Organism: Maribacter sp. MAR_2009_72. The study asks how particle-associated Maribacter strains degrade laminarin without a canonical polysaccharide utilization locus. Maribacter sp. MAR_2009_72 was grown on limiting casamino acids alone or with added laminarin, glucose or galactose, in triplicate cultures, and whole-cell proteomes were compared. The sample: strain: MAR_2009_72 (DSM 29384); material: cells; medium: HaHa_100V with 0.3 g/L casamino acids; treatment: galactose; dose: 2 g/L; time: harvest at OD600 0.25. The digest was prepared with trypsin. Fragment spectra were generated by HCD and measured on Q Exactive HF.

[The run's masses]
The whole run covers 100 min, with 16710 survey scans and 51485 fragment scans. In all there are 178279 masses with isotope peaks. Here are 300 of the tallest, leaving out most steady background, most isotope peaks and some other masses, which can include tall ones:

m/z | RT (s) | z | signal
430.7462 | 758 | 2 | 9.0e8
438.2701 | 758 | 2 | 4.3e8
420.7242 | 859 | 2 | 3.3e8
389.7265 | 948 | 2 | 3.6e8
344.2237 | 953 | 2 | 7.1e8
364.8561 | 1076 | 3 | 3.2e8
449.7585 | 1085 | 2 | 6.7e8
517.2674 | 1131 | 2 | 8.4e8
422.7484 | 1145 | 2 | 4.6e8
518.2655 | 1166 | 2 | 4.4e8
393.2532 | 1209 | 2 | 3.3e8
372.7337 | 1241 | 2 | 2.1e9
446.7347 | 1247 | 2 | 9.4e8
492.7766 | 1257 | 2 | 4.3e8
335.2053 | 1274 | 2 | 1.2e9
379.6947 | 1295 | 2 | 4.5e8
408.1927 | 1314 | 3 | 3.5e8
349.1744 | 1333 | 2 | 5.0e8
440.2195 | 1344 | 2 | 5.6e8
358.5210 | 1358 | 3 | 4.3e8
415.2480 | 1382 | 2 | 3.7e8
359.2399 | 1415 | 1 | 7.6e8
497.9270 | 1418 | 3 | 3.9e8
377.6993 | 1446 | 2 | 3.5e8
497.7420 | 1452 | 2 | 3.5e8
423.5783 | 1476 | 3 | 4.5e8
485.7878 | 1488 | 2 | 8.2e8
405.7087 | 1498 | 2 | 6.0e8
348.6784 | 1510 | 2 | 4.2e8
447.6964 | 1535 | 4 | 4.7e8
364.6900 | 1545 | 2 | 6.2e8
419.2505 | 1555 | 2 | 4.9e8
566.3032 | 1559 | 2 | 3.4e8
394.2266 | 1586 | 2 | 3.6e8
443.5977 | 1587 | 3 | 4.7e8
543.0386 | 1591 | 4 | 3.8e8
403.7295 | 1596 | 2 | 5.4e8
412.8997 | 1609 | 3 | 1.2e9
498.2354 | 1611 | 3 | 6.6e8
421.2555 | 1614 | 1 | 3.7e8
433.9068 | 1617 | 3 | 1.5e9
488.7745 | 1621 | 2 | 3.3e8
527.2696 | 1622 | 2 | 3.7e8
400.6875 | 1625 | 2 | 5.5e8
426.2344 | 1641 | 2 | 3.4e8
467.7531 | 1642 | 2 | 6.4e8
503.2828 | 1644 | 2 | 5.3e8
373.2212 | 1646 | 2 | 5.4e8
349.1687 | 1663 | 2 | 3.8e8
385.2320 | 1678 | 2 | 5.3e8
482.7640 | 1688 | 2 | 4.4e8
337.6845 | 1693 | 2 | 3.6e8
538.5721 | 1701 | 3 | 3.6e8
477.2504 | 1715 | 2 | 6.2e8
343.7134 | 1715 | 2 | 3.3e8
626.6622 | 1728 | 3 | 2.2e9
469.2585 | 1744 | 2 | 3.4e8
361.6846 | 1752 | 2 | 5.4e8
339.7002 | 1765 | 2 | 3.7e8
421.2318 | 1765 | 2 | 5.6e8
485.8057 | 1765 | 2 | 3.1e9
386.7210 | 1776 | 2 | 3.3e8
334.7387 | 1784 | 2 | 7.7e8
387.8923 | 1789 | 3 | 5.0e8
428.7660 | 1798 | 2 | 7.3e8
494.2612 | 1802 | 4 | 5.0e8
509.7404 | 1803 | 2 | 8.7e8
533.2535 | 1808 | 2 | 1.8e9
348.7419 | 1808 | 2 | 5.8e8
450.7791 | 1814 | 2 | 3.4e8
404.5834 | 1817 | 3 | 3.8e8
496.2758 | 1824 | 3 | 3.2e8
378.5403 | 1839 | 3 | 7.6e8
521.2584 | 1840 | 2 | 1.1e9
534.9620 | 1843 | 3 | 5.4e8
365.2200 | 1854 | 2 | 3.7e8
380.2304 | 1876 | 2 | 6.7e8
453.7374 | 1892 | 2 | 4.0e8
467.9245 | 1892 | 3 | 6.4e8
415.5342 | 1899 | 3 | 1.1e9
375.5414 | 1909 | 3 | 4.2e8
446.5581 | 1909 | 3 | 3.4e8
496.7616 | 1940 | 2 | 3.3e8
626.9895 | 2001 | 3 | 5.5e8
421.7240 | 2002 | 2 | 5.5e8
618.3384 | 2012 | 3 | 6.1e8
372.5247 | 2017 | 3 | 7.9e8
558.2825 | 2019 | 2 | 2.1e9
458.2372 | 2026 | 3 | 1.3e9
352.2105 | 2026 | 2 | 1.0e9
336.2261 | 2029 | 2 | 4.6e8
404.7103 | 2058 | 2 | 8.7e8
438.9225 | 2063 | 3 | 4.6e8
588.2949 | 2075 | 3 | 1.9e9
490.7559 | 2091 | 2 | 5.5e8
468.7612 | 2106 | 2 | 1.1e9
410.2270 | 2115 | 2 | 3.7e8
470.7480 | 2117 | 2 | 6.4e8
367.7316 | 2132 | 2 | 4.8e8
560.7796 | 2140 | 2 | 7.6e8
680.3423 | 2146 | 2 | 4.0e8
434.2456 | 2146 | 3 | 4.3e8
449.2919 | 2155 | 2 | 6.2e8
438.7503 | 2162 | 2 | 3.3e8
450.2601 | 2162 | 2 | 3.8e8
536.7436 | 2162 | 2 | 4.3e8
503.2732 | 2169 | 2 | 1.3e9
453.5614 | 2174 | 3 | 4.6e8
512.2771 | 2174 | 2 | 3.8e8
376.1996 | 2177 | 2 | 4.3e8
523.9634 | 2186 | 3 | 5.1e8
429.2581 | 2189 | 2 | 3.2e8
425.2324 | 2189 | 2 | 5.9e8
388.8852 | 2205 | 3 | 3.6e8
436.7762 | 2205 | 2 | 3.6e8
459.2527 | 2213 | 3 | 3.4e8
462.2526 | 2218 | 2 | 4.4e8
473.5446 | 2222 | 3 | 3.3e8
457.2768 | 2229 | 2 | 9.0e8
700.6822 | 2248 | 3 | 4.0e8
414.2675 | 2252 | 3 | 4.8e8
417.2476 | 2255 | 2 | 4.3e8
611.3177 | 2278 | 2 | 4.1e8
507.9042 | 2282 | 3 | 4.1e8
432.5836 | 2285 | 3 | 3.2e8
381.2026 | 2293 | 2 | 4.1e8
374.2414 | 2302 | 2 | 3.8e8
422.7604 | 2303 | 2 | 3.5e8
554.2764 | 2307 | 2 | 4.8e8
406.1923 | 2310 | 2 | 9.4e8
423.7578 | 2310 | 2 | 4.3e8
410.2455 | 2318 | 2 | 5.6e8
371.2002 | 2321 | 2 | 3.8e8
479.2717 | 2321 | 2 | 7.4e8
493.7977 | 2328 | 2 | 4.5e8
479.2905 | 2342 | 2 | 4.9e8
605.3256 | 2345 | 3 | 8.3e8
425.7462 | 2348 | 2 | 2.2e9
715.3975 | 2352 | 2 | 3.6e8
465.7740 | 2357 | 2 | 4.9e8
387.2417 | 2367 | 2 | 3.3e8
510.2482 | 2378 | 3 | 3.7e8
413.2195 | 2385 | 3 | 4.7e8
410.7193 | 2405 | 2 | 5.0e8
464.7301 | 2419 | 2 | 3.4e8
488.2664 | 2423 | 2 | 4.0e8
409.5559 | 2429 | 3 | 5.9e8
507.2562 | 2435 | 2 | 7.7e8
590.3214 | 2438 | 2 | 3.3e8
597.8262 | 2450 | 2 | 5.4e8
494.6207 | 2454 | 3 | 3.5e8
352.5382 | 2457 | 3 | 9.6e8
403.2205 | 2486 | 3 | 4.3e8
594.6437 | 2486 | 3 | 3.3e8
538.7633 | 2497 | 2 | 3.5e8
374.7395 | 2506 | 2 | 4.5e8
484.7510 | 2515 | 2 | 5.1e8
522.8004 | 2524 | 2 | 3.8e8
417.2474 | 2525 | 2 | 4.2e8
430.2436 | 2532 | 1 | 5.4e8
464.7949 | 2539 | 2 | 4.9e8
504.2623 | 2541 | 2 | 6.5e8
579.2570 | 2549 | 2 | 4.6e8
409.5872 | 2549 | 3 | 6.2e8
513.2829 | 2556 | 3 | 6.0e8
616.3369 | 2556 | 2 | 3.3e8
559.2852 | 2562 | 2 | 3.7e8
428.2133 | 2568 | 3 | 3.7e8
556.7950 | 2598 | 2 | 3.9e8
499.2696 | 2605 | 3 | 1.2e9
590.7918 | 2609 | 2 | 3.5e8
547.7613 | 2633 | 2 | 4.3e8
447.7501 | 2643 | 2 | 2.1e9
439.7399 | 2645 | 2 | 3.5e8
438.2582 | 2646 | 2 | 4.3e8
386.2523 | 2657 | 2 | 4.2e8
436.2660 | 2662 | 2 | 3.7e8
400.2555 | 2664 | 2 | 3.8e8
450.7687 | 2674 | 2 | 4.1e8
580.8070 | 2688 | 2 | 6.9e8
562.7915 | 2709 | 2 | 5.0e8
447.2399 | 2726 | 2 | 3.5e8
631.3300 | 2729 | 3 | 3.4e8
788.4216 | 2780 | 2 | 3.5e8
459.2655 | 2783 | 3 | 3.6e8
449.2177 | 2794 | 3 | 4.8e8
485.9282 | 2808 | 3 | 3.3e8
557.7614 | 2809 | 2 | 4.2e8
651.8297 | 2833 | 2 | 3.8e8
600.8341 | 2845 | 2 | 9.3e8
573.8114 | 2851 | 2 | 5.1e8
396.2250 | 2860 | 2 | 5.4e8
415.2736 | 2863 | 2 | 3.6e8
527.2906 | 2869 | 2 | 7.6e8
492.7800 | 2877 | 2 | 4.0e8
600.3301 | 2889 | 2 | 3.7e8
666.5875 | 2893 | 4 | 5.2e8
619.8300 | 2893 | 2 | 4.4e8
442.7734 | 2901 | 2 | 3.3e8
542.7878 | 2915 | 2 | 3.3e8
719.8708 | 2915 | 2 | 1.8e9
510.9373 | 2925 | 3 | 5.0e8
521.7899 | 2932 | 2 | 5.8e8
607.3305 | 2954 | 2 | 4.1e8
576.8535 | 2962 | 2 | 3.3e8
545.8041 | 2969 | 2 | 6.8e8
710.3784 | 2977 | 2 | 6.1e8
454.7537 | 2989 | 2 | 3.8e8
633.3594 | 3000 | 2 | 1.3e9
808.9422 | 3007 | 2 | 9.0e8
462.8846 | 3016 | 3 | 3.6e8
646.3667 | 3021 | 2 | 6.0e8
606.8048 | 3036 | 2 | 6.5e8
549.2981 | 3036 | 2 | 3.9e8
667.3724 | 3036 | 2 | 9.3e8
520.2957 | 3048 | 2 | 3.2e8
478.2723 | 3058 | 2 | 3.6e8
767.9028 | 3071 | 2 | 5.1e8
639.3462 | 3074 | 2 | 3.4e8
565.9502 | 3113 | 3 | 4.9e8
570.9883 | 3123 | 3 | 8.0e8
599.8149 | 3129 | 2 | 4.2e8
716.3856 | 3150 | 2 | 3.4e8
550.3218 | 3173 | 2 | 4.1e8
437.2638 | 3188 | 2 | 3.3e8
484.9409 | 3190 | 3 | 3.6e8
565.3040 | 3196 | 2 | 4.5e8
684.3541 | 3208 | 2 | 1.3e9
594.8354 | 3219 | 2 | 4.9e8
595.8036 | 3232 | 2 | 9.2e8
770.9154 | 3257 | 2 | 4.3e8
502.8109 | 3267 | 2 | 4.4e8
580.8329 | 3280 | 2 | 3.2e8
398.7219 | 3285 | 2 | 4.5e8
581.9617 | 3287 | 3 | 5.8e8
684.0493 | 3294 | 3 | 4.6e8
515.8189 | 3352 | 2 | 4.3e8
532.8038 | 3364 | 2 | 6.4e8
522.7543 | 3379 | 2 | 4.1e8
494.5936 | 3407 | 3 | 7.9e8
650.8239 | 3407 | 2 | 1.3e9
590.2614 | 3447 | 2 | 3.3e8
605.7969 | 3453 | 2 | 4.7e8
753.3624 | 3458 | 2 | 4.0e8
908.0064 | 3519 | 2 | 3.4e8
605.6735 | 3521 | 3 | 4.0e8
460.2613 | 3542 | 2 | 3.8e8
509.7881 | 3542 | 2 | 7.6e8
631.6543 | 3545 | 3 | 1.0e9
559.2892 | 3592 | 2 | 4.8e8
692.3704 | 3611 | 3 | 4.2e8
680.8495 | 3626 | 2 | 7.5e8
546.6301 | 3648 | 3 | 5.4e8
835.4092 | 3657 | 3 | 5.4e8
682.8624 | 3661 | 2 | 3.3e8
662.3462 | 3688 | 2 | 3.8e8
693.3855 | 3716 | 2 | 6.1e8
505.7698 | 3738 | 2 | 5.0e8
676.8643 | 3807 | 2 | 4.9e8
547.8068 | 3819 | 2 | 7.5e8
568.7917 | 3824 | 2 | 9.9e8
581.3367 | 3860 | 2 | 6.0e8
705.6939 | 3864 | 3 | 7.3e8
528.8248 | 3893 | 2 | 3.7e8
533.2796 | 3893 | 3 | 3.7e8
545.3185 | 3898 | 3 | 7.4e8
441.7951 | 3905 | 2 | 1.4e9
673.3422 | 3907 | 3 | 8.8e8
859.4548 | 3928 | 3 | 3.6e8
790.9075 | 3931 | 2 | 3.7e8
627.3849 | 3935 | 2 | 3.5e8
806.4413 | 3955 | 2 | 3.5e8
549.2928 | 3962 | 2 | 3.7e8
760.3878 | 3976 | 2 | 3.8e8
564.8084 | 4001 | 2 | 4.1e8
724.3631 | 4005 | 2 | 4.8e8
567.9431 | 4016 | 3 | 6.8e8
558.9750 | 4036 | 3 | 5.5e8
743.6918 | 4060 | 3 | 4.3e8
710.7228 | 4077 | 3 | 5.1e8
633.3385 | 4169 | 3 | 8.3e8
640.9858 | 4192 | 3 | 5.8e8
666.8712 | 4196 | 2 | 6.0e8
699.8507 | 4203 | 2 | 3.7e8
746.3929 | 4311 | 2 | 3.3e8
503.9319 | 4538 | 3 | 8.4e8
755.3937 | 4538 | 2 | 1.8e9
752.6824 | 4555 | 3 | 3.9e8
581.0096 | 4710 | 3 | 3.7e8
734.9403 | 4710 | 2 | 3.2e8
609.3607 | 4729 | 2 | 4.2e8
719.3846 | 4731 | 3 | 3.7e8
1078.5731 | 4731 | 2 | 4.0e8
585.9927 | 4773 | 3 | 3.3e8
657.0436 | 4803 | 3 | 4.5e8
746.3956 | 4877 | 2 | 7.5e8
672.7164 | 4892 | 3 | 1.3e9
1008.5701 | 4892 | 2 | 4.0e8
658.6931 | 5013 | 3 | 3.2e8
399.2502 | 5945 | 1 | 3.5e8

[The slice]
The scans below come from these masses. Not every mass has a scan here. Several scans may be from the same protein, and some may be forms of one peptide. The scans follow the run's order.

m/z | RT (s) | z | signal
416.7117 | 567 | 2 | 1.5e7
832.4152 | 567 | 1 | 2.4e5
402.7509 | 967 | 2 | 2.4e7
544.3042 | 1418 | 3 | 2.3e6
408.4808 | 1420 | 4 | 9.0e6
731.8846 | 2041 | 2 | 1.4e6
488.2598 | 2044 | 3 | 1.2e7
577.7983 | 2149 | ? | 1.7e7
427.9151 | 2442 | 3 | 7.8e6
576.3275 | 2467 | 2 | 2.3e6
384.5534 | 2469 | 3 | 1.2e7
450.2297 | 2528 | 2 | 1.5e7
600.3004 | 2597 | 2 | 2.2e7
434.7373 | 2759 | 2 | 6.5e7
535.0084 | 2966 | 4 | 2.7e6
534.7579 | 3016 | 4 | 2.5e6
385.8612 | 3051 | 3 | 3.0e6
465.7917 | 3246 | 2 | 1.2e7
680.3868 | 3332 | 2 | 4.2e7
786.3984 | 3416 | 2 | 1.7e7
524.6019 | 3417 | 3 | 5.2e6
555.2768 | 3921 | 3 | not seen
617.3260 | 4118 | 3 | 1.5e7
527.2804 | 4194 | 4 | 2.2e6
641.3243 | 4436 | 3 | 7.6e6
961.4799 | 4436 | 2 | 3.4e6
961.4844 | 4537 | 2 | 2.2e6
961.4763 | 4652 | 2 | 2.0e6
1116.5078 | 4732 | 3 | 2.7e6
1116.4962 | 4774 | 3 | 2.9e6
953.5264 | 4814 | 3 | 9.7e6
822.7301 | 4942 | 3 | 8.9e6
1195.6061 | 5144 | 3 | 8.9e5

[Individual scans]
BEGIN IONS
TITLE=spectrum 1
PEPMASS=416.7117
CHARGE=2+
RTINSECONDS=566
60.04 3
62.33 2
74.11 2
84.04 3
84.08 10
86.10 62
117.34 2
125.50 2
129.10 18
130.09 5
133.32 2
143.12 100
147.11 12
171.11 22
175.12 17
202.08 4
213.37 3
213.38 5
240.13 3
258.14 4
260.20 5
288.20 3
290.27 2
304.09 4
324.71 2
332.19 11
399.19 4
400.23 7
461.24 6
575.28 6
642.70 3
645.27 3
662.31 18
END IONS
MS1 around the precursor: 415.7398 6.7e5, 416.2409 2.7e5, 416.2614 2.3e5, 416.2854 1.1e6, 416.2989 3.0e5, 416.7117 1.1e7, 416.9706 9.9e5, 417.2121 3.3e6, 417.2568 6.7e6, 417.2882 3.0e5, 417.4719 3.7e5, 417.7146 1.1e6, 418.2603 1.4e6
Assigned peaks: y1 (147.11) | y3 (332.19) | y4 (461.24) | y5 (575.28) | y6 (662.31) | b2 (171.11) | b3 (258.14) | y1-H2O (129.10) | y1-NH3 (130.09) | b3-H2O (240.13) | a2 (143.12) | SN internal (202.08) | immonium S (60.04) | immonium E-H2O (84.04) | immonium K-NH3 (84.08) | immonium L/I (86.10)
Candidate: GLSNEGQK
Match confidence: almost certain, 99%

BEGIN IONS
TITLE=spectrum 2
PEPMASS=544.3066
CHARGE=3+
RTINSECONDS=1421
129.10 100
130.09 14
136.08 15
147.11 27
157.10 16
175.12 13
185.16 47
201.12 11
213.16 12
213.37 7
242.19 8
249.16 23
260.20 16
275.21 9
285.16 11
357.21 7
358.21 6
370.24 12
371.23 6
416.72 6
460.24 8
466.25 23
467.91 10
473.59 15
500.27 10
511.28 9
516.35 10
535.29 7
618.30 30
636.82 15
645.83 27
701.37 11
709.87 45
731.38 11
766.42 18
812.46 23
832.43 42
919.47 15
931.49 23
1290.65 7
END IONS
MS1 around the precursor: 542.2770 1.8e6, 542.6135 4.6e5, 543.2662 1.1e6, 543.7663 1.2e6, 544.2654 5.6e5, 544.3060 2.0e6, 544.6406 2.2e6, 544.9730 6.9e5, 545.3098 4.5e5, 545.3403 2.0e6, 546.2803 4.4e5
Assigned peaks: y1 (147.11) | y2 (260.20) | y4 (516.35) | y7(2+) (416.72) | y8 (919.47) | y8(2+) (460.24) | y11 (1290.65) | y11(2+) (645.83) | y12(2+) (709.87) | y12(3+) (473.59) | y13(2+) (766.42) | y13(3+) (511.28) | b2 (213.16) | y1-H2O (129.10) | y1-NH3 (130.09) | y2-H2O (242.19) | y3-H2O (370.24) | y3-NH3 (371.23) | y11-H2O(2+) (636.82) | y12-NH3(2+) (701.37) | a2 (185.16) | LKEQ[+0.9840] internal (500.27)
Candidate: VLKEQ[+0.9840]LSSNDKQLK
Match confidence: highly likely, 95%

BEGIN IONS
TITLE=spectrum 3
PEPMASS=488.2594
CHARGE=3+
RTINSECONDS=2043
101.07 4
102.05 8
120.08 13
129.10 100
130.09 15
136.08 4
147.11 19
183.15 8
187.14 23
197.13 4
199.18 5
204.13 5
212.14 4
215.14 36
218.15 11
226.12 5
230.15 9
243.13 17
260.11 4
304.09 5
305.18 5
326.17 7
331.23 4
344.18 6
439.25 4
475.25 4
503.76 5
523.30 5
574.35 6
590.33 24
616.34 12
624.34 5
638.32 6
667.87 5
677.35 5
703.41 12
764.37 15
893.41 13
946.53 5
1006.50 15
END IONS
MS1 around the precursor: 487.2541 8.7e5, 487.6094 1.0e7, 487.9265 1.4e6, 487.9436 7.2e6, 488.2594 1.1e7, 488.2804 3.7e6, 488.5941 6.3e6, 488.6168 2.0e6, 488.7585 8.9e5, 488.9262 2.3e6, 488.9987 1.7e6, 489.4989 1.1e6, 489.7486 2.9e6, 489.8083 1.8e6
Assigned peaks: y1 (147.11) | y6 (677.35) | y7 (764.37) | y8 (893.41) | y9 (1006.50) | y9(2+) (503.76) | b2 (243.13) | b3 (344.18) | y1-H2O (129.10) | y1-NH3 (130.09) | b3-H2O (326.17) | b4-H2O (439.25) | a2 (215.14) | immonium E (102.05)
Candidate: LETLLESSEEGKK
Match confidence: almost certain, 99%

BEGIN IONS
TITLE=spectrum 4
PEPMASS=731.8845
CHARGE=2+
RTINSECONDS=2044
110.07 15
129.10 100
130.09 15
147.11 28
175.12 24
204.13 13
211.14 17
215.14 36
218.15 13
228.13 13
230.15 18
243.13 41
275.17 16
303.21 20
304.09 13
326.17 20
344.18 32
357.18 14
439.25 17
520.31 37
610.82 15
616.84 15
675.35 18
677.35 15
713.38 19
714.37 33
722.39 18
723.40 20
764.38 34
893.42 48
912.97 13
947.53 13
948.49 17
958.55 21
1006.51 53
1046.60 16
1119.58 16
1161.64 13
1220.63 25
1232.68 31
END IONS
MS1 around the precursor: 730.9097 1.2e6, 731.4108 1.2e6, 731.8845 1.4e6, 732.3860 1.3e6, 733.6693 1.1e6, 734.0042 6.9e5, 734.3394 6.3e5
The same neutral mass as scan 3, in a different charge state and at about the same time. Shared peaks include scan 3's b2, b3, y1, y6, y7, y8 and y9.
Assigned peaks: y1 (147.11) | y6 (677.35) | y7 (764.38) | y8 (893.42) | y9 (1006.51) | y10 (1119.58) | y11 (1220.63) | y11(2+) (610.82) | y12(2+) (675.35) | b2 (243.13) | b3 (344.18) | y1-H2O (129.10) | y1-NH3 (130.09) | b3-H2O (326.17) | b4-H2O (439.25) | a2 (215.14)
Candidate: LETLLESSEEGKK
Match confidence: almost certain, 99%

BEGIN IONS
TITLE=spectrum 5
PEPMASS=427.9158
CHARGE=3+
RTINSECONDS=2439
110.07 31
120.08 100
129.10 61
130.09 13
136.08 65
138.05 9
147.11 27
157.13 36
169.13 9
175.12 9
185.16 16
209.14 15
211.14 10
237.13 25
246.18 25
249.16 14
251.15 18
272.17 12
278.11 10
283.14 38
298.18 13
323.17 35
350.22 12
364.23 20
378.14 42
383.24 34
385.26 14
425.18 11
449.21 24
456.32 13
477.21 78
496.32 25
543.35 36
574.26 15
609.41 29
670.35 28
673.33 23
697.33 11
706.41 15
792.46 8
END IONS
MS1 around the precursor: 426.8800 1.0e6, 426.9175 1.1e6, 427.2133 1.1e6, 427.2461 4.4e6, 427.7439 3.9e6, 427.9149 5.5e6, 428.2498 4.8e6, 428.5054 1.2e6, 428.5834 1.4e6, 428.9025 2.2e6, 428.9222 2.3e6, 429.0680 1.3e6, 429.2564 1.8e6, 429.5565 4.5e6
Assigned peaks: y1 (147.11) | y2 (246.18) | y3 (383.24) | y4 (496.32) | y5 (609.41) | b3 (378.14) | b4 (477.21) | b5 (574.26) | b6 (673.33) | y1-H2O (129.10) | y1-NH3 (130.09) | a4 (449.21) | IHV internal (350.22) | LIH internal (364.23) | immonium H (110.07)
Candidate: [-17.0265]-QEHVPVLIHVK
Match confidence: almost certain, 99%

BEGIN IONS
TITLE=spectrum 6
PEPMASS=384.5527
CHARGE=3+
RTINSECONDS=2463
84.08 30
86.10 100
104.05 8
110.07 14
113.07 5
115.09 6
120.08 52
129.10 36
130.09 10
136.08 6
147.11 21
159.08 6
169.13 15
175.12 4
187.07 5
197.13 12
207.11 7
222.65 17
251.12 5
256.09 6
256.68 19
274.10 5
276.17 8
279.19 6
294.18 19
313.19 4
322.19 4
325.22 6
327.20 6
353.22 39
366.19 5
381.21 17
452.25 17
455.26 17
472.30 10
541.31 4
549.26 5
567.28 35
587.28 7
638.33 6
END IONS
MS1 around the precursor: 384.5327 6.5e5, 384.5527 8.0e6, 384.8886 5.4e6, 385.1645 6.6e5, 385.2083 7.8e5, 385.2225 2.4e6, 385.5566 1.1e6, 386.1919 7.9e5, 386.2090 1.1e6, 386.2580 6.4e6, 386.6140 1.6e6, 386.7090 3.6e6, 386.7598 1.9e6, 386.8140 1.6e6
Assigned peaks: y1 (147.11) | y2 (294.18) | y3 (381.21) | y4 (452.25) | y5 (567.28) | b2 (276.17) | b4 (472.30) | y1-H2O (129.10) | y1-NH3 (130.09) | y5-H2O (549.26) | b4-NH3 (455.26) | AS internal (159.08) | PV-CO internal (169.13) | DA internal (187.07) | PV internal (197.13) | DAS-H2O internal (256.09) | DAS internal (274.10) | KPV internal (325.22) | immonium K-NH3 (84.08) | immonium L/I (86.10) | immonium F (120.08)
Candidate: FKPVIDASFK
Match confidence: almost certain, 99%

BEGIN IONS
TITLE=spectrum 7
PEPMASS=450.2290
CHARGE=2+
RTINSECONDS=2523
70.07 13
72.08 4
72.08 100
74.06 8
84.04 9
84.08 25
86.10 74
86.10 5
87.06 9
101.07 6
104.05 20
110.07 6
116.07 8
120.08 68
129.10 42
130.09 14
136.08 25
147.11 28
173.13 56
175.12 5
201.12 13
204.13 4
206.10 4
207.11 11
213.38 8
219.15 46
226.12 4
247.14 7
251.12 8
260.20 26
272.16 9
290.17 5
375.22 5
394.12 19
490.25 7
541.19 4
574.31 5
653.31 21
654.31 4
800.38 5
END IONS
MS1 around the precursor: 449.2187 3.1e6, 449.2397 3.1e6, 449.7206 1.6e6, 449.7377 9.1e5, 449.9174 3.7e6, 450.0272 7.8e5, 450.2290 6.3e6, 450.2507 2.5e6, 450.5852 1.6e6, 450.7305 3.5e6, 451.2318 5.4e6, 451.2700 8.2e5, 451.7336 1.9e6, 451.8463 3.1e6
Assigned peaks: y1 (147.11) | y2 (260.20) | y3 (375.22) | y4 (490.25) | y5 (653.31) | y6 (800.38) | b2 (247.14) | y1-H2O (129.10) | y1-NH3 (130.09) | a2 (219.15) | YDD internal (394.12) | immonium V (72.08) | immonium K-NH3 (84.08) | immonium L/I (86.10) | immonium F (120.08) | immonium Y (136.08)
Candidate: VFYDDIK
Match confidence: almost certain, 99%

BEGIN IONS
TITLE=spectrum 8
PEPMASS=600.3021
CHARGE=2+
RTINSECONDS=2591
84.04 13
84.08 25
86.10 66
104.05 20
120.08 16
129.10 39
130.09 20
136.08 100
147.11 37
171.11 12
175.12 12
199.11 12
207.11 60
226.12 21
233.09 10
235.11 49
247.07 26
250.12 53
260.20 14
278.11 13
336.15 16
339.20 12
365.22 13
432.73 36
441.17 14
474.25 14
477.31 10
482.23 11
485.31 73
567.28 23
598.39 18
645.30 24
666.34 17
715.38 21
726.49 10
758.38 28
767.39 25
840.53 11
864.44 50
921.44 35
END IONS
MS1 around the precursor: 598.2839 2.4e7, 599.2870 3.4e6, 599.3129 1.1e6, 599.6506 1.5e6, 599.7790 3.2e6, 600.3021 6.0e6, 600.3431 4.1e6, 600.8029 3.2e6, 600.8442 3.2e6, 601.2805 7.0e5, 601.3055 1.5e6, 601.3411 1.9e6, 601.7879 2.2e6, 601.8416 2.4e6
Assigned peaks: y1 (147.11) | y3 (365.22) | y5 (567.28) | y6 (666.34) | y7 (767.39) | y8 (864.44) | y8(2+) (432.73) | b2 (235.11) | b3 (336.15) | y1-H2O (129.10) | y1-NH3 (130.09) | a2 (207.11) | TP-CO internal (171.11) | TP internal (199.11) | immonium K-NH3 (84.08) | immonium F (120.08) | immonium Y (136.08)
Candidate: AYTPTVSDAFK
Match confidence: almost certain, 99%
Probable co-eluting peptide: MDLNKIPQIK (2+), giving b2 (247.07) | y2 (260.20) | y4 (485.31) | y5 (598.39) | b6 (715.38) | y6 (726.49)

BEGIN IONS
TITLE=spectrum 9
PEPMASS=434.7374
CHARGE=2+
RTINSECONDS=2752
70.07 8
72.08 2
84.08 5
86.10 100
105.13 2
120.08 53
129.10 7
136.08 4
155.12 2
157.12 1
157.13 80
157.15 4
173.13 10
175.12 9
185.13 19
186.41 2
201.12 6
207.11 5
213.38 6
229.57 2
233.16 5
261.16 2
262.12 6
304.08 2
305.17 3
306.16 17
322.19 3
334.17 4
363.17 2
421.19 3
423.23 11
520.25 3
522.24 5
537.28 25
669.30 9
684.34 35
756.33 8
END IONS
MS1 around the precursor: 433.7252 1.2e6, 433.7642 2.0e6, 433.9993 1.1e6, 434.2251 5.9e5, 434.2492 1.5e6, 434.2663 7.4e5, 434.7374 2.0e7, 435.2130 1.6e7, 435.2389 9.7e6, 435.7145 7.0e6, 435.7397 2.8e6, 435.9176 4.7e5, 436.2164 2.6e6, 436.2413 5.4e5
Assigned peaks: y1 (175.12) | y5 (537.28) | y6 (684.34) | b2 (185.13) | y5-NH3 (520.25) | y6-NH3(2+) (334.17) | a2 (157.13) | LF-CO internal (233.16) | LF internal (261.16) | AAGY internal (363.17) | immonium L/I (86.10) | immonium F (120.08) | immonium Y (136.08)
Candidate: ALFAAGYR
Match confidence: less likely, 30%
Probable co-eluting peptide: LSFTDMR (2+), giving b2 (201.12) | y2 (306.16) | y3 (421.19) | y4 (522.24) | y5 (669.30) | y6 (756.33)

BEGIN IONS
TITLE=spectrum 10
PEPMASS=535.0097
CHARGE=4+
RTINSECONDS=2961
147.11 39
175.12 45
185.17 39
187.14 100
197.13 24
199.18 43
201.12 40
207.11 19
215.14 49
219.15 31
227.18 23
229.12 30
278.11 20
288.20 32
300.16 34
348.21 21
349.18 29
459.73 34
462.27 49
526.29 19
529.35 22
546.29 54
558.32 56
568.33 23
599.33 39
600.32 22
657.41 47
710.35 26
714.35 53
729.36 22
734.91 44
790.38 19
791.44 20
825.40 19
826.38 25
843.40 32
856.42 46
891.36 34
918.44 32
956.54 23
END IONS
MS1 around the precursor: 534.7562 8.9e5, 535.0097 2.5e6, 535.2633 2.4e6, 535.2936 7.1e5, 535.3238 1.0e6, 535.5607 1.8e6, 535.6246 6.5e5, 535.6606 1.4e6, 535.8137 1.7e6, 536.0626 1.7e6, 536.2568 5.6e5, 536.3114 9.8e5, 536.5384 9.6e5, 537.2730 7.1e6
Assigned peaks: y1 (175.12) | y3 (349.18) | y4 (462.27) | y5 (599.33) | y5(2+) (300.16) | y6 (714.35) | y8 (918.44) | y8(2+) (459.73) | y14(2+) (826.38) | b2 (215.14) | b5 (600.32) | b6 (729.36) | b7 (843.40) | b2-H2O (197.13) | b7-H2O (825.40) | a2 (187.14) | LS internal (201.12) | DI internal (229.12)
Candidate: TINRDENFDIGFN[+0.9840]HLSSR isolated at M+1
Match confidence: highly likely, 90%

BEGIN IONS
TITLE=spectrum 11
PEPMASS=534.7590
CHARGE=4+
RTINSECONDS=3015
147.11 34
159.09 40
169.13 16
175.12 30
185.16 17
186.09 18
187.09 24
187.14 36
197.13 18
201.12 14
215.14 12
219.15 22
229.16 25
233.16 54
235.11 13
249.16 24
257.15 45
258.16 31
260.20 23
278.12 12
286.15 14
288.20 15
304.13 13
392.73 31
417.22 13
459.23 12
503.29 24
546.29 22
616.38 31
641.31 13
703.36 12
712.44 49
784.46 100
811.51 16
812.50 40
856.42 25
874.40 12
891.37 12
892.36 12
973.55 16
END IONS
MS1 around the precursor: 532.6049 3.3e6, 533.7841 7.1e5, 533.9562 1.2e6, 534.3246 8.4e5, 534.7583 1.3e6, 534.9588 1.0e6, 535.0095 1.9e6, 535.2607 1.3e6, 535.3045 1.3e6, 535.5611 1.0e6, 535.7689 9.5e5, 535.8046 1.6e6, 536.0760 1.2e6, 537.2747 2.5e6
Assigned peaks: -
Candidate: unassigned

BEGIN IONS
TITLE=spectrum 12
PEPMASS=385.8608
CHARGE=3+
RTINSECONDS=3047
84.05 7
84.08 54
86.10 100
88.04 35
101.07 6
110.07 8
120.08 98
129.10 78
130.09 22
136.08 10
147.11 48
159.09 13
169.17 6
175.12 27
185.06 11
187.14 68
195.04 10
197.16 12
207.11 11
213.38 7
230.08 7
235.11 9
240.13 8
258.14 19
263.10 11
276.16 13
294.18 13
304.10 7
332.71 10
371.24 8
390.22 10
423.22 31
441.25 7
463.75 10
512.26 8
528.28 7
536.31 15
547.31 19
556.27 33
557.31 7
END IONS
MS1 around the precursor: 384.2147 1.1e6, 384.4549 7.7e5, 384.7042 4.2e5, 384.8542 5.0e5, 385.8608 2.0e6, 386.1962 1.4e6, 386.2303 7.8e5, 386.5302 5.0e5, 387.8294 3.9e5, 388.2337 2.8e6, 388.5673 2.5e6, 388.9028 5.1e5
Assigned peaks: y1 (147.11) | y2 (276.16) | y3 (423.22) | y4 (536.31) | y5(2+) (332.71) | y6(2+) (390.22) | y7(2+) (463.75) | b2 (230.08) | y1-H2O (129.10) | y1-NH3 (130.09) | y2-H2O (258.14) | y8-NH3(2+) (512.26) | a1 (88.04) | FD-CO internal (235.11) | FD internal (263.10) | immonium E-H2O (84.05) | immonium K-NH3 (84.08) | immonium L/I (86.10) | immonium F (120.08)
Candidate: DNFDKLFEK
Match confidence: almost certain, 99%

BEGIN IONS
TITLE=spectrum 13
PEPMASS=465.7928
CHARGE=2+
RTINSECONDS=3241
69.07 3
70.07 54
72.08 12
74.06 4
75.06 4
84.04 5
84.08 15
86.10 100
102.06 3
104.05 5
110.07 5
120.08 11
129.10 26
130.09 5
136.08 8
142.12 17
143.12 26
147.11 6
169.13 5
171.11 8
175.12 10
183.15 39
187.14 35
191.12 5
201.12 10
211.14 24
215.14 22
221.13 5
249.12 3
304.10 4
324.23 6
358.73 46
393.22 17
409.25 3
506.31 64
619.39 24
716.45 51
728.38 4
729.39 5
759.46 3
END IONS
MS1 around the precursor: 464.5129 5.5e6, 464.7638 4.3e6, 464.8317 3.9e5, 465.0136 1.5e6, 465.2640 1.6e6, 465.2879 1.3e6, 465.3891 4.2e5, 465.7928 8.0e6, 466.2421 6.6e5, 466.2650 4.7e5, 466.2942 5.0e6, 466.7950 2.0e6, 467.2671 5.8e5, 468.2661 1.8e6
Assigned peaks: y1 (175.12) | y3 (393.22) | y4 (506.31) | y5 (619.39) | y6 (716.45) | y6(2+) (358.73) | y7(2+) (409.25) | b2 (215.14) | a2 (187.14) | PL-CO internal (183.15) | PL internal (211.14) | PLL internal (324.23) | immonium P (70.07) | immonium T (74.06) | immonium L/I (86.10) | immonium F (120.08)
Candidate: ITPLLFAR
Match confidence: almost certain, 99%

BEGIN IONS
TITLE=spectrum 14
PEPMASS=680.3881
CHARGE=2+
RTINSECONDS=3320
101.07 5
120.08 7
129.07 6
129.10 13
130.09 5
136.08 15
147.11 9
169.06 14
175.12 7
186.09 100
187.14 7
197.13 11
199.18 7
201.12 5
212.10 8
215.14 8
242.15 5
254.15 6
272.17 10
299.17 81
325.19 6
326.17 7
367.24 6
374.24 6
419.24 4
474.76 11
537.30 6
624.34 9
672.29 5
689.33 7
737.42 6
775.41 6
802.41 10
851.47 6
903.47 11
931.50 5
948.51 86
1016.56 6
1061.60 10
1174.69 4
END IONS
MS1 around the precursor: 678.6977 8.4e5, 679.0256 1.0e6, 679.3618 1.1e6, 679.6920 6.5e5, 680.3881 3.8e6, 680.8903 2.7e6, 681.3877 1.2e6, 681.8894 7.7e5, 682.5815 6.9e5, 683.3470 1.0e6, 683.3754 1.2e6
Assigned peaks: y1 (147.11) | y3 (374.24) | y4 (537.30) | y5 (624.34) | y6 (737.42) | y7 (851.47) | y8 (948.51) | y8(2+) (474.76) | y9 (1061.60) | y10 (1174.69) | b2 (186.09) | b3 (299.17) | y1-H2O (129.10) | y1-NH3 (130.09) | y8-NH3 (931.50) | b2-NH3 (169.06) | LS internal (201.12) | PN internal (212.10) | QL internal (242.15) | LPN internal (325.19) | PNLSYN internal (689.33) | immonium Q (101.07) | immonium Y (136.08)
Candidate: GQLLPNLSYNIK
Match confidence: more likely than not, 65%
Close rivals: GQLLPNLSYNLK - less likely, 30%

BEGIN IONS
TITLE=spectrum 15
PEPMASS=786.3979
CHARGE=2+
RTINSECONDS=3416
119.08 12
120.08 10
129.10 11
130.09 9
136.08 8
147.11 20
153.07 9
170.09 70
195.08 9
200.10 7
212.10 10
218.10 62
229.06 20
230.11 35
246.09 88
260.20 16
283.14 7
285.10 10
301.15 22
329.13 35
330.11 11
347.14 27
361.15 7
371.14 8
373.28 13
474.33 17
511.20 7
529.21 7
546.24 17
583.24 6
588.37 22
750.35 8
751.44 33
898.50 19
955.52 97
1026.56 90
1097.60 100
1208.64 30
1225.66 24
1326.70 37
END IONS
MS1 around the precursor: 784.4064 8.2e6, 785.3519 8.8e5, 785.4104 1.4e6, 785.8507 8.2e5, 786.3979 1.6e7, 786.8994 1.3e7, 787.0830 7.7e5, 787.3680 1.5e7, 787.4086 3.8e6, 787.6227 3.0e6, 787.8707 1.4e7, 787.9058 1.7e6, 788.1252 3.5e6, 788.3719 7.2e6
Assigned peaks: y1 (147.11) | y2 (260.20) | y3 (373.28) | y4 (474.33) | y5 (588.37) | y6 (751.44) | y7 (898.50) | y8 (955.52) | y9 (1026.56) | y10 (1097.60) | y11 (1225.66) | y12 (1326.70) | b2 (246.09) | b3 (347.14) | b5 (546.24) | y1-H2O (129.10) | y1-NH3 (130.09) | y11-NH3 (1208.64) | b2-NH3 (229.06) | b3-H2O (329.13) | b3-NH3 (330.11) | b5-NH3 (529.21) | a2 (218.10) | QA internal (200.10) | TQ-H2O internal (212.10) | TQ internal (230.11) | TQA-H2O internal (283.14) | TQA internal (301.15) | MTQ internal (361.15) | immonium F (120.08) | immonium Y (136.08)
Candidate: NMTQAAGFYNTLLK
Match confidence: almost certain, 99%

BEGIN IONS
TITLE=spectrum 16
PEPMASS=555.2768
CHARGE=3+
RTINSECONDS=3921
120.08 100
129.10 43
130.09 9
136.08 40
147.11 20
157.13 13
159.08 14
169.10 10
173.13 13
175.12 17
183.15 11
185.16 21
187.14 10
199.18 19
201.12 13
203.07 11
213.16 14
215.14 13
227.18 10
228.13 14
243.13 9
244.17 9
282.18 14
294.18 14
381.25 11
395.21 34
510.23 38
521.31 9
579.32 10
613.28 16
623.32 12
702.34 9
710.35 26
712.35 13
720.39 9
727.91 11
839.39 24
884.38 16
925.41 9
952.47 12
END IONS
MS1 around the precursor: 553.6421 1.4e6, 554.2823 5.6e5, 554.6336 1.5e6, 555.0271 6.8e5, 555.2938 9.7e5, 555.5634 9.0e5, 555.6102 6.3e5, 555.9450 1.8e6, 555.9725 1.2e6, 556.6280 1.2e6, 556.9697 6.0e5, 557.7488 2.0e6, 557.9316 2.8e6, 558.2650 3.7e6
Assigned peaks: y1 (175.12) | y3 (395.21) | y4 (510.23) | y5 (623.32) | y6 (710.35) | y7 (839.39) | y8 (952.47) | b2 (203.07) | b6 (613.28) | b7 (712.35) | PAL internal (282.18) | PALV internal (381.25) | immonium Y (136.08)
Candidate: SDEPALVIESLN[+0.9840]GYR
Match confidence: almost certain, 99%

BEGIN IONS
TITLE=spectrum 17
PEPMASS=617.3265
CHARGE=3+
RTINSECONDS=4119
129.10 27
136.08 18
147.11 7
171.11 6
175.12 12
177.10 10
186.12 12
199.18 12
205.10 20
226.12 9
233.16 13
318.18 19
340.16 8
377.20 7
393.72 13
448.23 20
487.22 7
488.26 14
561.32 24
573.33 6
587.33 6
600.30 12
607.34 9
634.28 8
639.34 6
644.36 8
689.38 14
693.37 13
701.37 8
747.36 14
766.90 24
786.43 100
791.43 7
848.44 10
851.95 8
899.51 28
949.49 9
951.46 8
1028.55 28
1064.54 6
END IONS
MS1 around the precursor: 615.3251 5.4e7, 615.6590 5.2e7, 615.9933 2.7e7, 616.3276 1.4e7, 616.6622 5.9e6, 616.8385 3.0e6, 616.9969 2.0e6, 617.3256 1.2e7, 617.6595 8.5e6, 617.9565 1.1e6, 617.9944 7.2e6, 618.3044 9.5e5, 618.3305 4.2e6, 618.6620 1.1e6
Assigned peaks: y1 (175.12) | y3 (377.20) | y4 (448.23) | y5 (561.32) | y6 (689.38) | y7 (786.43) | y7(2+) (393.72) | y8 (899.51) | y9 (1028.55) | y11(2+) (607.34) | y13(2+) (693.37) | y14(2+) (766.90) | y16(2+) (851.95) | b2 (205.10) | b3 (318.18) | b9 (951.46) | b10 (1064.54) | a2 (177.10) | GI internal (171.11) | GK internal (186.12) | PQ internal (226.12)
Candidate: FGIFGDGKELPQLAMAR
Match confidence: almost certain, 99%

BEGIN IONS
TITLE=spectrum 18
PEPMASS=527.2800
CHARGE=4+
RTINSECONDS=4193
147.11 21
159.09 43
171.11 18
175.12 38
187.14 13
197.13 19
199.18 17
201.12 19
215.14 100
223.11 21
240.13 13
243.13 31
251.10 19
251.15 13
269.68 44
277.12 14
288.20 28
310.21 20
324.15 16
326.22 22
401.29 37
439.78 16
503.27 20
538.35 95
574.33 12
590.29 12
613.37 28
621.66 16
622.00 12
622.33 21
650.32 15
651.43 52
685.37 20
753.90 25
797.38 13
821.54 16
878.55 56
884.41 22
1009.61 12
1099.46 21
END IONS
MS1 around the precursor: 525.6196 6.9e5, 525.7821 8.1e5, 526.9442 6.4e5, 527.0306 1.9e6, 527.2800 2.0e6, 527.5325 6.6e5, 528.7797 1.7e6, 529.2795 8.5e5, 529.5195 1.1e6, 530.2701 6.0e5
Assigned peaks: y1 (175.12) | y2 (288.20) | y3 (401.29) | y4 (538.35) | y4(2+) (269.68) | y5 (651.43) | y5(2+) (326.22) | y7 (821.54) | y8 (878.55) | y8(2+) (439.78) | y9 (1009.61) | y13(2+) (685.37) | y14(2+) (753.90) | y17(3+) (621.66) | b2 (243.13) | a2 (215.14) | GI internal (171.11) | IH internal (251.15) | WH internal (324.15) | immonium W (159.09)
Candidate: LEGIWHSGSEMGGLIHLLR isolated at M+1
Match confidence: almost certain, 99%

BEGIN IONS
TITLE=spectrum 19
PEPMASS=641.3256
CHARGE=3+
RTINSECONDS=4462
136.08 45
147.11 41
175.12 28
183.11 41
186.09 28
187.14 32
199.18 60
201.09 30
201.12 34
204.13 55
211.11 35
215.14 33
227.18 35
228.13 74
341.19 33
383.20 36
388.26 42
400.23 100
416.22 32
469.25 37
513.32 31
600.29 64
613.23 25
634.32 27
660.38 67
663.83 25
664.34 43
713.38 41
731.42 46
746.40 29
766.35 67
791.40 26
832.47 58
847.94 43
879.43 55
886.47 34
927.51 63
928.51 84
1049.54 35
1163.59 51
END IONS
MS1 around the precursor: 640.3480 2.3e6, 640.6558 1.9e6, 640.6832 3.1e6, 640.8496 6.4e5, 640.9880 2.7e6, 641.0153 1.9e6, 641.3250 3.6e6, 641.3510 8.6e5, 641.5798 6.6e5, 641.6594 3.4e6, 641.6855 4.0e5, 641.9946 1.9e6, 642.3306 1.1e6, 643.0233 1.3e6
Assigned peaks: y1 (175.12) | y3 (400.23) | y4 (513.32) | y5 (660.38) | y6 (731.42) | y7 (832.47)
Candidate: GATIEFNEDITAFIPQR
Match confidence: highly likely, 90%

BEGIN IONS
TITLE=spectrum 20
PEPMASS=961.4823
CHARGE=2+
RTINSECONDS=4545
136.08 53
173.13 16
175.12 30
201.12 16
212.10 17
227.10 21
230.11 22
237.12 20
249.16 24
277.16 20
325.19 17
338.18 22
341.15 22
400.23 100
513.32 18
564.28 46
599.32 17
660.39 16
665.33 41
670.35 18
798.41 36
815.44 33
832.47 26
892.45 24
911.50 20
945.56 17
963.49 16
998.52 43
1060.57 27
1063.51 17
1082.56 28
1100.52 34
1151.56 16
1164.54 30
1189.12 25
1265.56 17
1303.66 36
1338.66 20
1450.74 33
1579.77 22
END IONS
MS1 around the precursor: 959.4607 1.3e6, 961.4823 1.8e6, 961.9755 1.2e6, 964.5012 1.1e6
The same neutral mass as scan 19, at another charge. Shared peaks include that scan's y1, y3, y4, y5 and y7.
Assigned peaks: y1 (175.12) | y3 (400.23) | y4 (513.32) | y5 (660.39) | y7 (832.47) | y8 (945.56) | y9 (1060.57) | y11 (1303.66) | y12 (1450.74) | y13 (1579.77) | b3 (230.11) | y7-NH3 (815.44) | b3-H2O (212.10) | b4-H2O (325.19)
Candidate: GATIEFNEDITAFIPQR
Match confidence: almost certain, 99%

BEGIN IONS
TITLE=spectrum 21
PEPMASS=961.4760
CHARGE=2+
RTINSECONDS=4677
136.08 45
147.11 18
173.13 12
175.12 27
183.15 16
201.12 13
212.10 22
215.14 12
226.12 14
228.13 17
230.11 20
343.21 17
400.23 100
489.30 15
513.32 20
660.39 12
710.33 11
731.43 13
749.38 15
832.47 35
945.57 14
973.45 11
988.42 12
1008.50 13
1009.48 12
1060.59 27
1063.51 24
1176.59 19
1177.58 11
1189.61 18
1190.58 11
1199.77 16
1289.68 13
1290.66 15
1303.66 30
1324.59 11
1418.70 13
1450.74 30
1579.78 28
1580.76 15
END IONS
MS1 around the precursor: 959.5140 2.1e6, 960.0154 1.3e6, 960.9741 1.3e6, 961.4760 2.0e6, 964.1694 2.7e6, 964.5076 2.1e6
Same precursor as scan 20, but 2 min later. Recurring here: that scan's y4, y5, y7, y8, y9, y11, y12 and y13.
Assigned peaks: y1 (175.12) | y3 (400.23) | y4 (513.32) | y5 (660.39) | y6 (731.43) | y7 (832.47) | y8 (945.57) | y9 (1060.59) | y10 (1189.61) | y11 (1303.66) | y12 (1450.74) | y13 (1579.78) | b3 (230.11) | b3-H2O (212.10) | TI internal (215.14) | PQ internal (226.12)
Candidate: GATIEFNEDITAFIPQR
Match confidence: highly likely, 90%

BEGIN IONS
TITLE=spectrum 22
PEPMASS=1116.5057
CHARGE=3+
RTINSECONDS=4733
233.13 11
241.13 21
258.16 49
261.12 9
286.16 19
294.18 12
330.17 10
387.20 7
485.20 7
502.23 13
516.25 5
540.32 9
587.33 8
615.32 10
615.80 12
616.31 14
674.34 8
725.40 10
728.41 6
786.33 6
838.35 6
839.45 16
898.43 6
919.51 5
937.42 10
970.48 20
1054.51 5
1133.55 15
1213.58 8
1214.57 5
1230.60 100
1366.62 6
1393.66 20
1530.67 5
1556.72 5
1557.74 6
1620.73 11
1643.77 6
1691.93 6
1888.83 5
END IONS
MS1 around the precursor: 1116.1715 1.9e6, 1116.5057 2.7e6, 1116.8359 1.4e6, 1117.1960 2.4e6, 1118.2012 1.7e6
Assigned peaks: y2 (294.18) | y4 (540.32) | y6 (725.40) | y7 (839.45) | y8 (970.48) | y9 (1133.55) | y10 (1230.60) | y10(2+) (615.80) | y11 (1393.66) | y12 (1556.72) | y13 (1643.77) | y25(2+) (1530.67) | b2 (286.16) | b3 (387.20) | b4 (502.23) | b5 (615.32) | b6 (728.41) | y10-NH3 (1213.58) | a2 (258.16) | YP-CO internal (233.13) | YP internal (261.12) | TDI internal (330.17) | y10(2+) 13C (616.31) | y12 13C (1557.74)
Candidate: WVTDIIEDNDEKDESYYPYMNGQFVFK isolated at M+2
Match confidence: almost certain, 98%

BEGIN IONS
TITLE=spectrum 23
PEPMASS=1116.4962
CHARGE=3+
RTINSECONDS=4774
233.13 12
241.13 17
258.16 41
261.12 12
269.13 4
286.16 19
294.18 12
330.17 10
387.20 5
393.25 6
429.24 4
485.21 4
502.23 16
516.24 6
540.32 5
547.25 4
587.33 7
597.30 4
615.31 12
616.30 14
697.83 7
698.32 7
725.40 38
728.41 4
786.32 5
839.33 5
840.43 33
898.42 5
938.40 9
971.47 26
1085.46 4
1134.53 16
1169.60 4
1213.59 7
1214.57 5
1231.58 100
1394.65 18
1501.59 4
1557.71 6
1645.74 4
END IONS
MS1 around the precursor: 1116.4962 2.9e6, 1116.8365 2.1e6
Assigned peaks: y2 (294.18) | y3 (393.25) | y4 (540.32) | y6 (725.40) | y7 (840.43) | y8 (971.47) | y9 (1134.53) | y10 (1231.58) | y10(2+) (616.30) | y11 (1394.65) | y11(2+) (697.83) | y12 (1557.71) | b2 (286.16) | b3 (387.20) | b4 (502.23) | b5 (615.31) | b6 (728.41) | y10-NH3 (1214.57) | b5-H2O (597.30) | a2 (258.16) | YP-CO internal (233.13) | YP internal (261.12) | TDI internal (330.17) | VTDI internal (429.24)
Candidate: WVTDIIEDNDEKDESYYPYMN[+0.9840]GQFVFK isolated at M+1
Match confidence: highly likely, 90%

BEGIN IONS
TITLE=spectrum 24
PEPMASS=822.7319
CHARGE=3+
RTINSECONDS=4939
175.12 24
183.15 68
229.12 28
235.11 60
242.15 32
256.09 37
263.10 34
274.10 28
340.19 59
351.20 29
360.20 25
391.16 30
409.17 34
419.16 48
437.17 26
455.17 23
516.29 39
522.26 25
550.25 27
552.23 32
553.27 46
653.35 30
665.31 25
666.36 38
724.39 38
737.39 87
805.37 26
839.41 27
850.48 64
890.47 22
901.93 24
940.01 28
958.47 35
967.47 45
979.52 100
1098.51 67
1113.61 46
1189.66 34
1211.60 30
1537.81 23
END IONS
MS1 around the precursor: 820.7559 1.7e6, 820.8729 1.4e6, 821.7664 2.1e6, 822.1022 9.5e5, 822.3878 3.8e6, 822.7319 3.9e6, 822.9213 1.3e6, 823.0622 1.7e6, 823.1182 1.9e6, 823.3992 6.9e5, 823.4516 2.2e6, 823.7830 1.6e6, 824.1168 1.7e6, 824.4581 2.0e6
Assigned peaks: y1 (175.12) | y3 (360.20) | y5 (516.29) | y6 (653.35) | y7 (724.39) | y8 (839.41) | y9 (967.47) | y10 (1098.51) | y11 (1211.60) | y16(2+) (901.93) | y17(2+) (958.47) | b3 (274.10) | b4 (437.17) | b5 (550.25) | b3-H2O (256.09) | b4-H2O (419.16) | a4 (409.17) | a5 (522.26)
Candidate: N[+0.9840]GTYIIDITDFLMQDAHGVANR isolated at M+1
Match confidence: highly likely, 90%

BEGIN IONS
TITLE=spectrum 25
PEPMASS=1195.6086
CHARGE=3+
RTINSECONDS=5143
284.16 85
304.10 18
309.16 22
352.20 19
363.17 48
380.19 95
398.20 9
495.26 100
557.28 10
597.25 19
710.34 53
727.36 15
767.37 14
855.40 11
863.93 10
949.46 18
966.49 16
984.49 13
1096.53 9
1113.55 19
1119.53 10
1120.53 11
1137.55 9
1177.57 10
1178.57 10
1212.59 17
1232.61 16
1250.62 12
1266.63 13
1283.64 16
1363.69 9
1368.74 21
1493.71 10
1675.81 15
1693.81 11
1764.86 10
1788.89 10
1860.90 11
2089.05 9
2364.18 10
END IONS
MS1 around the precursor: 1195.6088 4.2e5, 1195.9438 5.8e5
Assigned peaks: y3 (284.16) | y4 (398.20) | y5 (495.26) | b6 (727.36) | b9 (984.49) | b10 (1113.55) | b11 (1212.59) | b12 (1283.64) | y4-H2O (380.19) | y16-H2O(2+) (863.93) | b5-NH3 (597.25) | b6-NH3 (710.34) | b7-NH3 (767.37) | b9-H2O (966.49) | b12-NH3 (1266.63) | PNP internal (309.16)
Candidate: QLEENIGSIEVALSNEIIDEIEAIHESIPNPAP isolated at M+1
Match confidence: highly likely, 90%

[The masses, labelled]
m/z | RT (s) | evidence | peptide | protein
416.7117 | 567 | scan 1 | GLSNEGQK | -
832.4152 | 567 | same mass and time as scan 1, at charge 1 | GLSNEGQK | -
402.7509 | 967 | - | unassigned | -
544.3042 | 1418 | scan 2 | VLKEQ[+0.9840]LSSNDKQLK | -
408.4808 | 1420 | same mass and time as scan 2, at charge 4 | VLKEQ[+0.9840]LSSNDKQLK | -
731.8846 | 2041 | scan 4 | LETLLESSEEGKK | -
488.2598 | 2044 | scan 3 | LETLLESSEEGKK | -
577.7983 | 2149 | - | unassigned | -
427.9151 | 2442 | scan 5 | [-17.0265]-QEHVPVLIHVK | 3-methyl-2-oxobutanoate dehydrogenase (2-methylpropanoyl-transferring) (A0A1H4R5Z4)
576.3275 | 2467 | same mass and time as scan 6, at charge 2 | FKPVIDASFK | -
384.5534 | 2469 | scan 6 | FKPVIDASFK | -
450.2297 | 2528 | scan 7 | VFYDDIK | TonB-dependent receptor (A0A223V1H9)
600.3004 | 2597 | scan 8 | AYTPTVSDAFK | TonB-dependent receptor (A0A223V1H9)
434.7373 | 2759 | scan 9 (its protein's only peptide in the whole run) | ALFAAGYR (only a guess) | Very short patch repair endonuclease (A0ABU7IZL8), if the peptide is right (rests on one peptide)
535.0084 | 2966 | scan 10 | TINRDENFDIGFN[+0.9840]HLSSR isolated at M+1 | a variant or close relative of TonB-dependent receptor (A0A223V1H9)
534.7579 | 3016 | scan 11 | unassigned | -
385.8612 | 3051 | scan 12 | DNFDKLFEK | 3-methyl-2-oxobutanoate dehydrogenase (2-methylpropanoyl-transferring) (A0A1H4R5Z4)
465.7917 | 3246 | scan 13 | ITPLLFAR | -
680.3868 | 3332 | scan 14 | GQLLPNLSYNIK (I or L uncertain) | TonB-dependent receptor (A0A223V1H9)
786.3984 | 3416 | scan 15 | NMTQAAGFYNTLLK | 3-methyl-2-oxobutanoate dehydrogenase (2-methylpropanoyl-transferring) (A0A1H4R5Z4)
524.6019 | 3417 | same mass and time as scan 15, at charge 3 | NMTQAAGFYNTLLK | 3-methyl-2-oxobutanoate dehydrogenase (2-methylpropanoyl-transferring) (A0A1H4R5Z4)
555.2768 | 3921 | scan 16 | SDEPALVIESLN[+0.9840]GYR | 3-methyl-2-oxobutanoate dehydrogenase (2-methylpropanoyl-transferring) (A0A1H4R5Z4)
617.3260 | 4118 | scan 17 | FGIFGDGKELPQLAMAR | 3-methyl-2-oxobutanoate dehydrogenase (2-methylpropanoyl-transferring) (A0A1H4R5Z4)
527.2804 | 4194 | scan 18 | LEGIWHSGSEMGGLIHLLR isolated at M+1 | 3-methyl-2-oxobutanoate dehydrogenase (2-methylpropanoyl-transferring) (A0A1H4R5Z4)
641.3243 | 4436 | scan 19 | GATIEFNEDITAFIPQR | -
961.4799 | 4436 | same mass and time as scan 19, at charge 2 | GATIEFNEDITAFIPQR | -
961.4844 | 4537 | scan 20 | GATIEFNEDITAFIPQR | -
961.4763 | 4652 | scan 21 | GATIEFNEDITAFIPQR | -
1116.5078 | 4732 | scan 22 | WVTDIIEDNDEKDESYYPYMNGQFVFK isolated at M+2 | -
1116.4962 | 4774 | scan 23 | WVTDIIEDNDEKDESYYPYMN[+0.9840]GQFVFK isolated at M+1 | -
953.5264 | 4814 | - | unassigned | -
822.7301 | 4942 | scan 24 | N[+0.9840]GTYIIDITDFLMQDAHGVANR isolated at M+1 | -
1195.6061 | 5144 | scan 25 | QLEENIGSIEVALSNEIIDEIEAIHESIPNPAP isolated at M+1 | -

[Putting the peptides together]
- Scans 5, 12, 15, 16, 17 and 18: 6 peptides of 3-methyl-2-oxobutanoate dehydrogenase (2-methylpropanoyl-transferring) (SAMN05192540_2772, A0A1H4R5Z4, Maribacter dokdonensis). These scans cover residues 48-64, 275-285, 477-485, 587-605 and 614-642 of its 803 residues.
- Scans 7, 8, 10 and 14: 4 peptides of TonB-dependent receptor (CJ263_02960, A0A223V1H9, Maribacter cobaltidurans) or of its close relatives.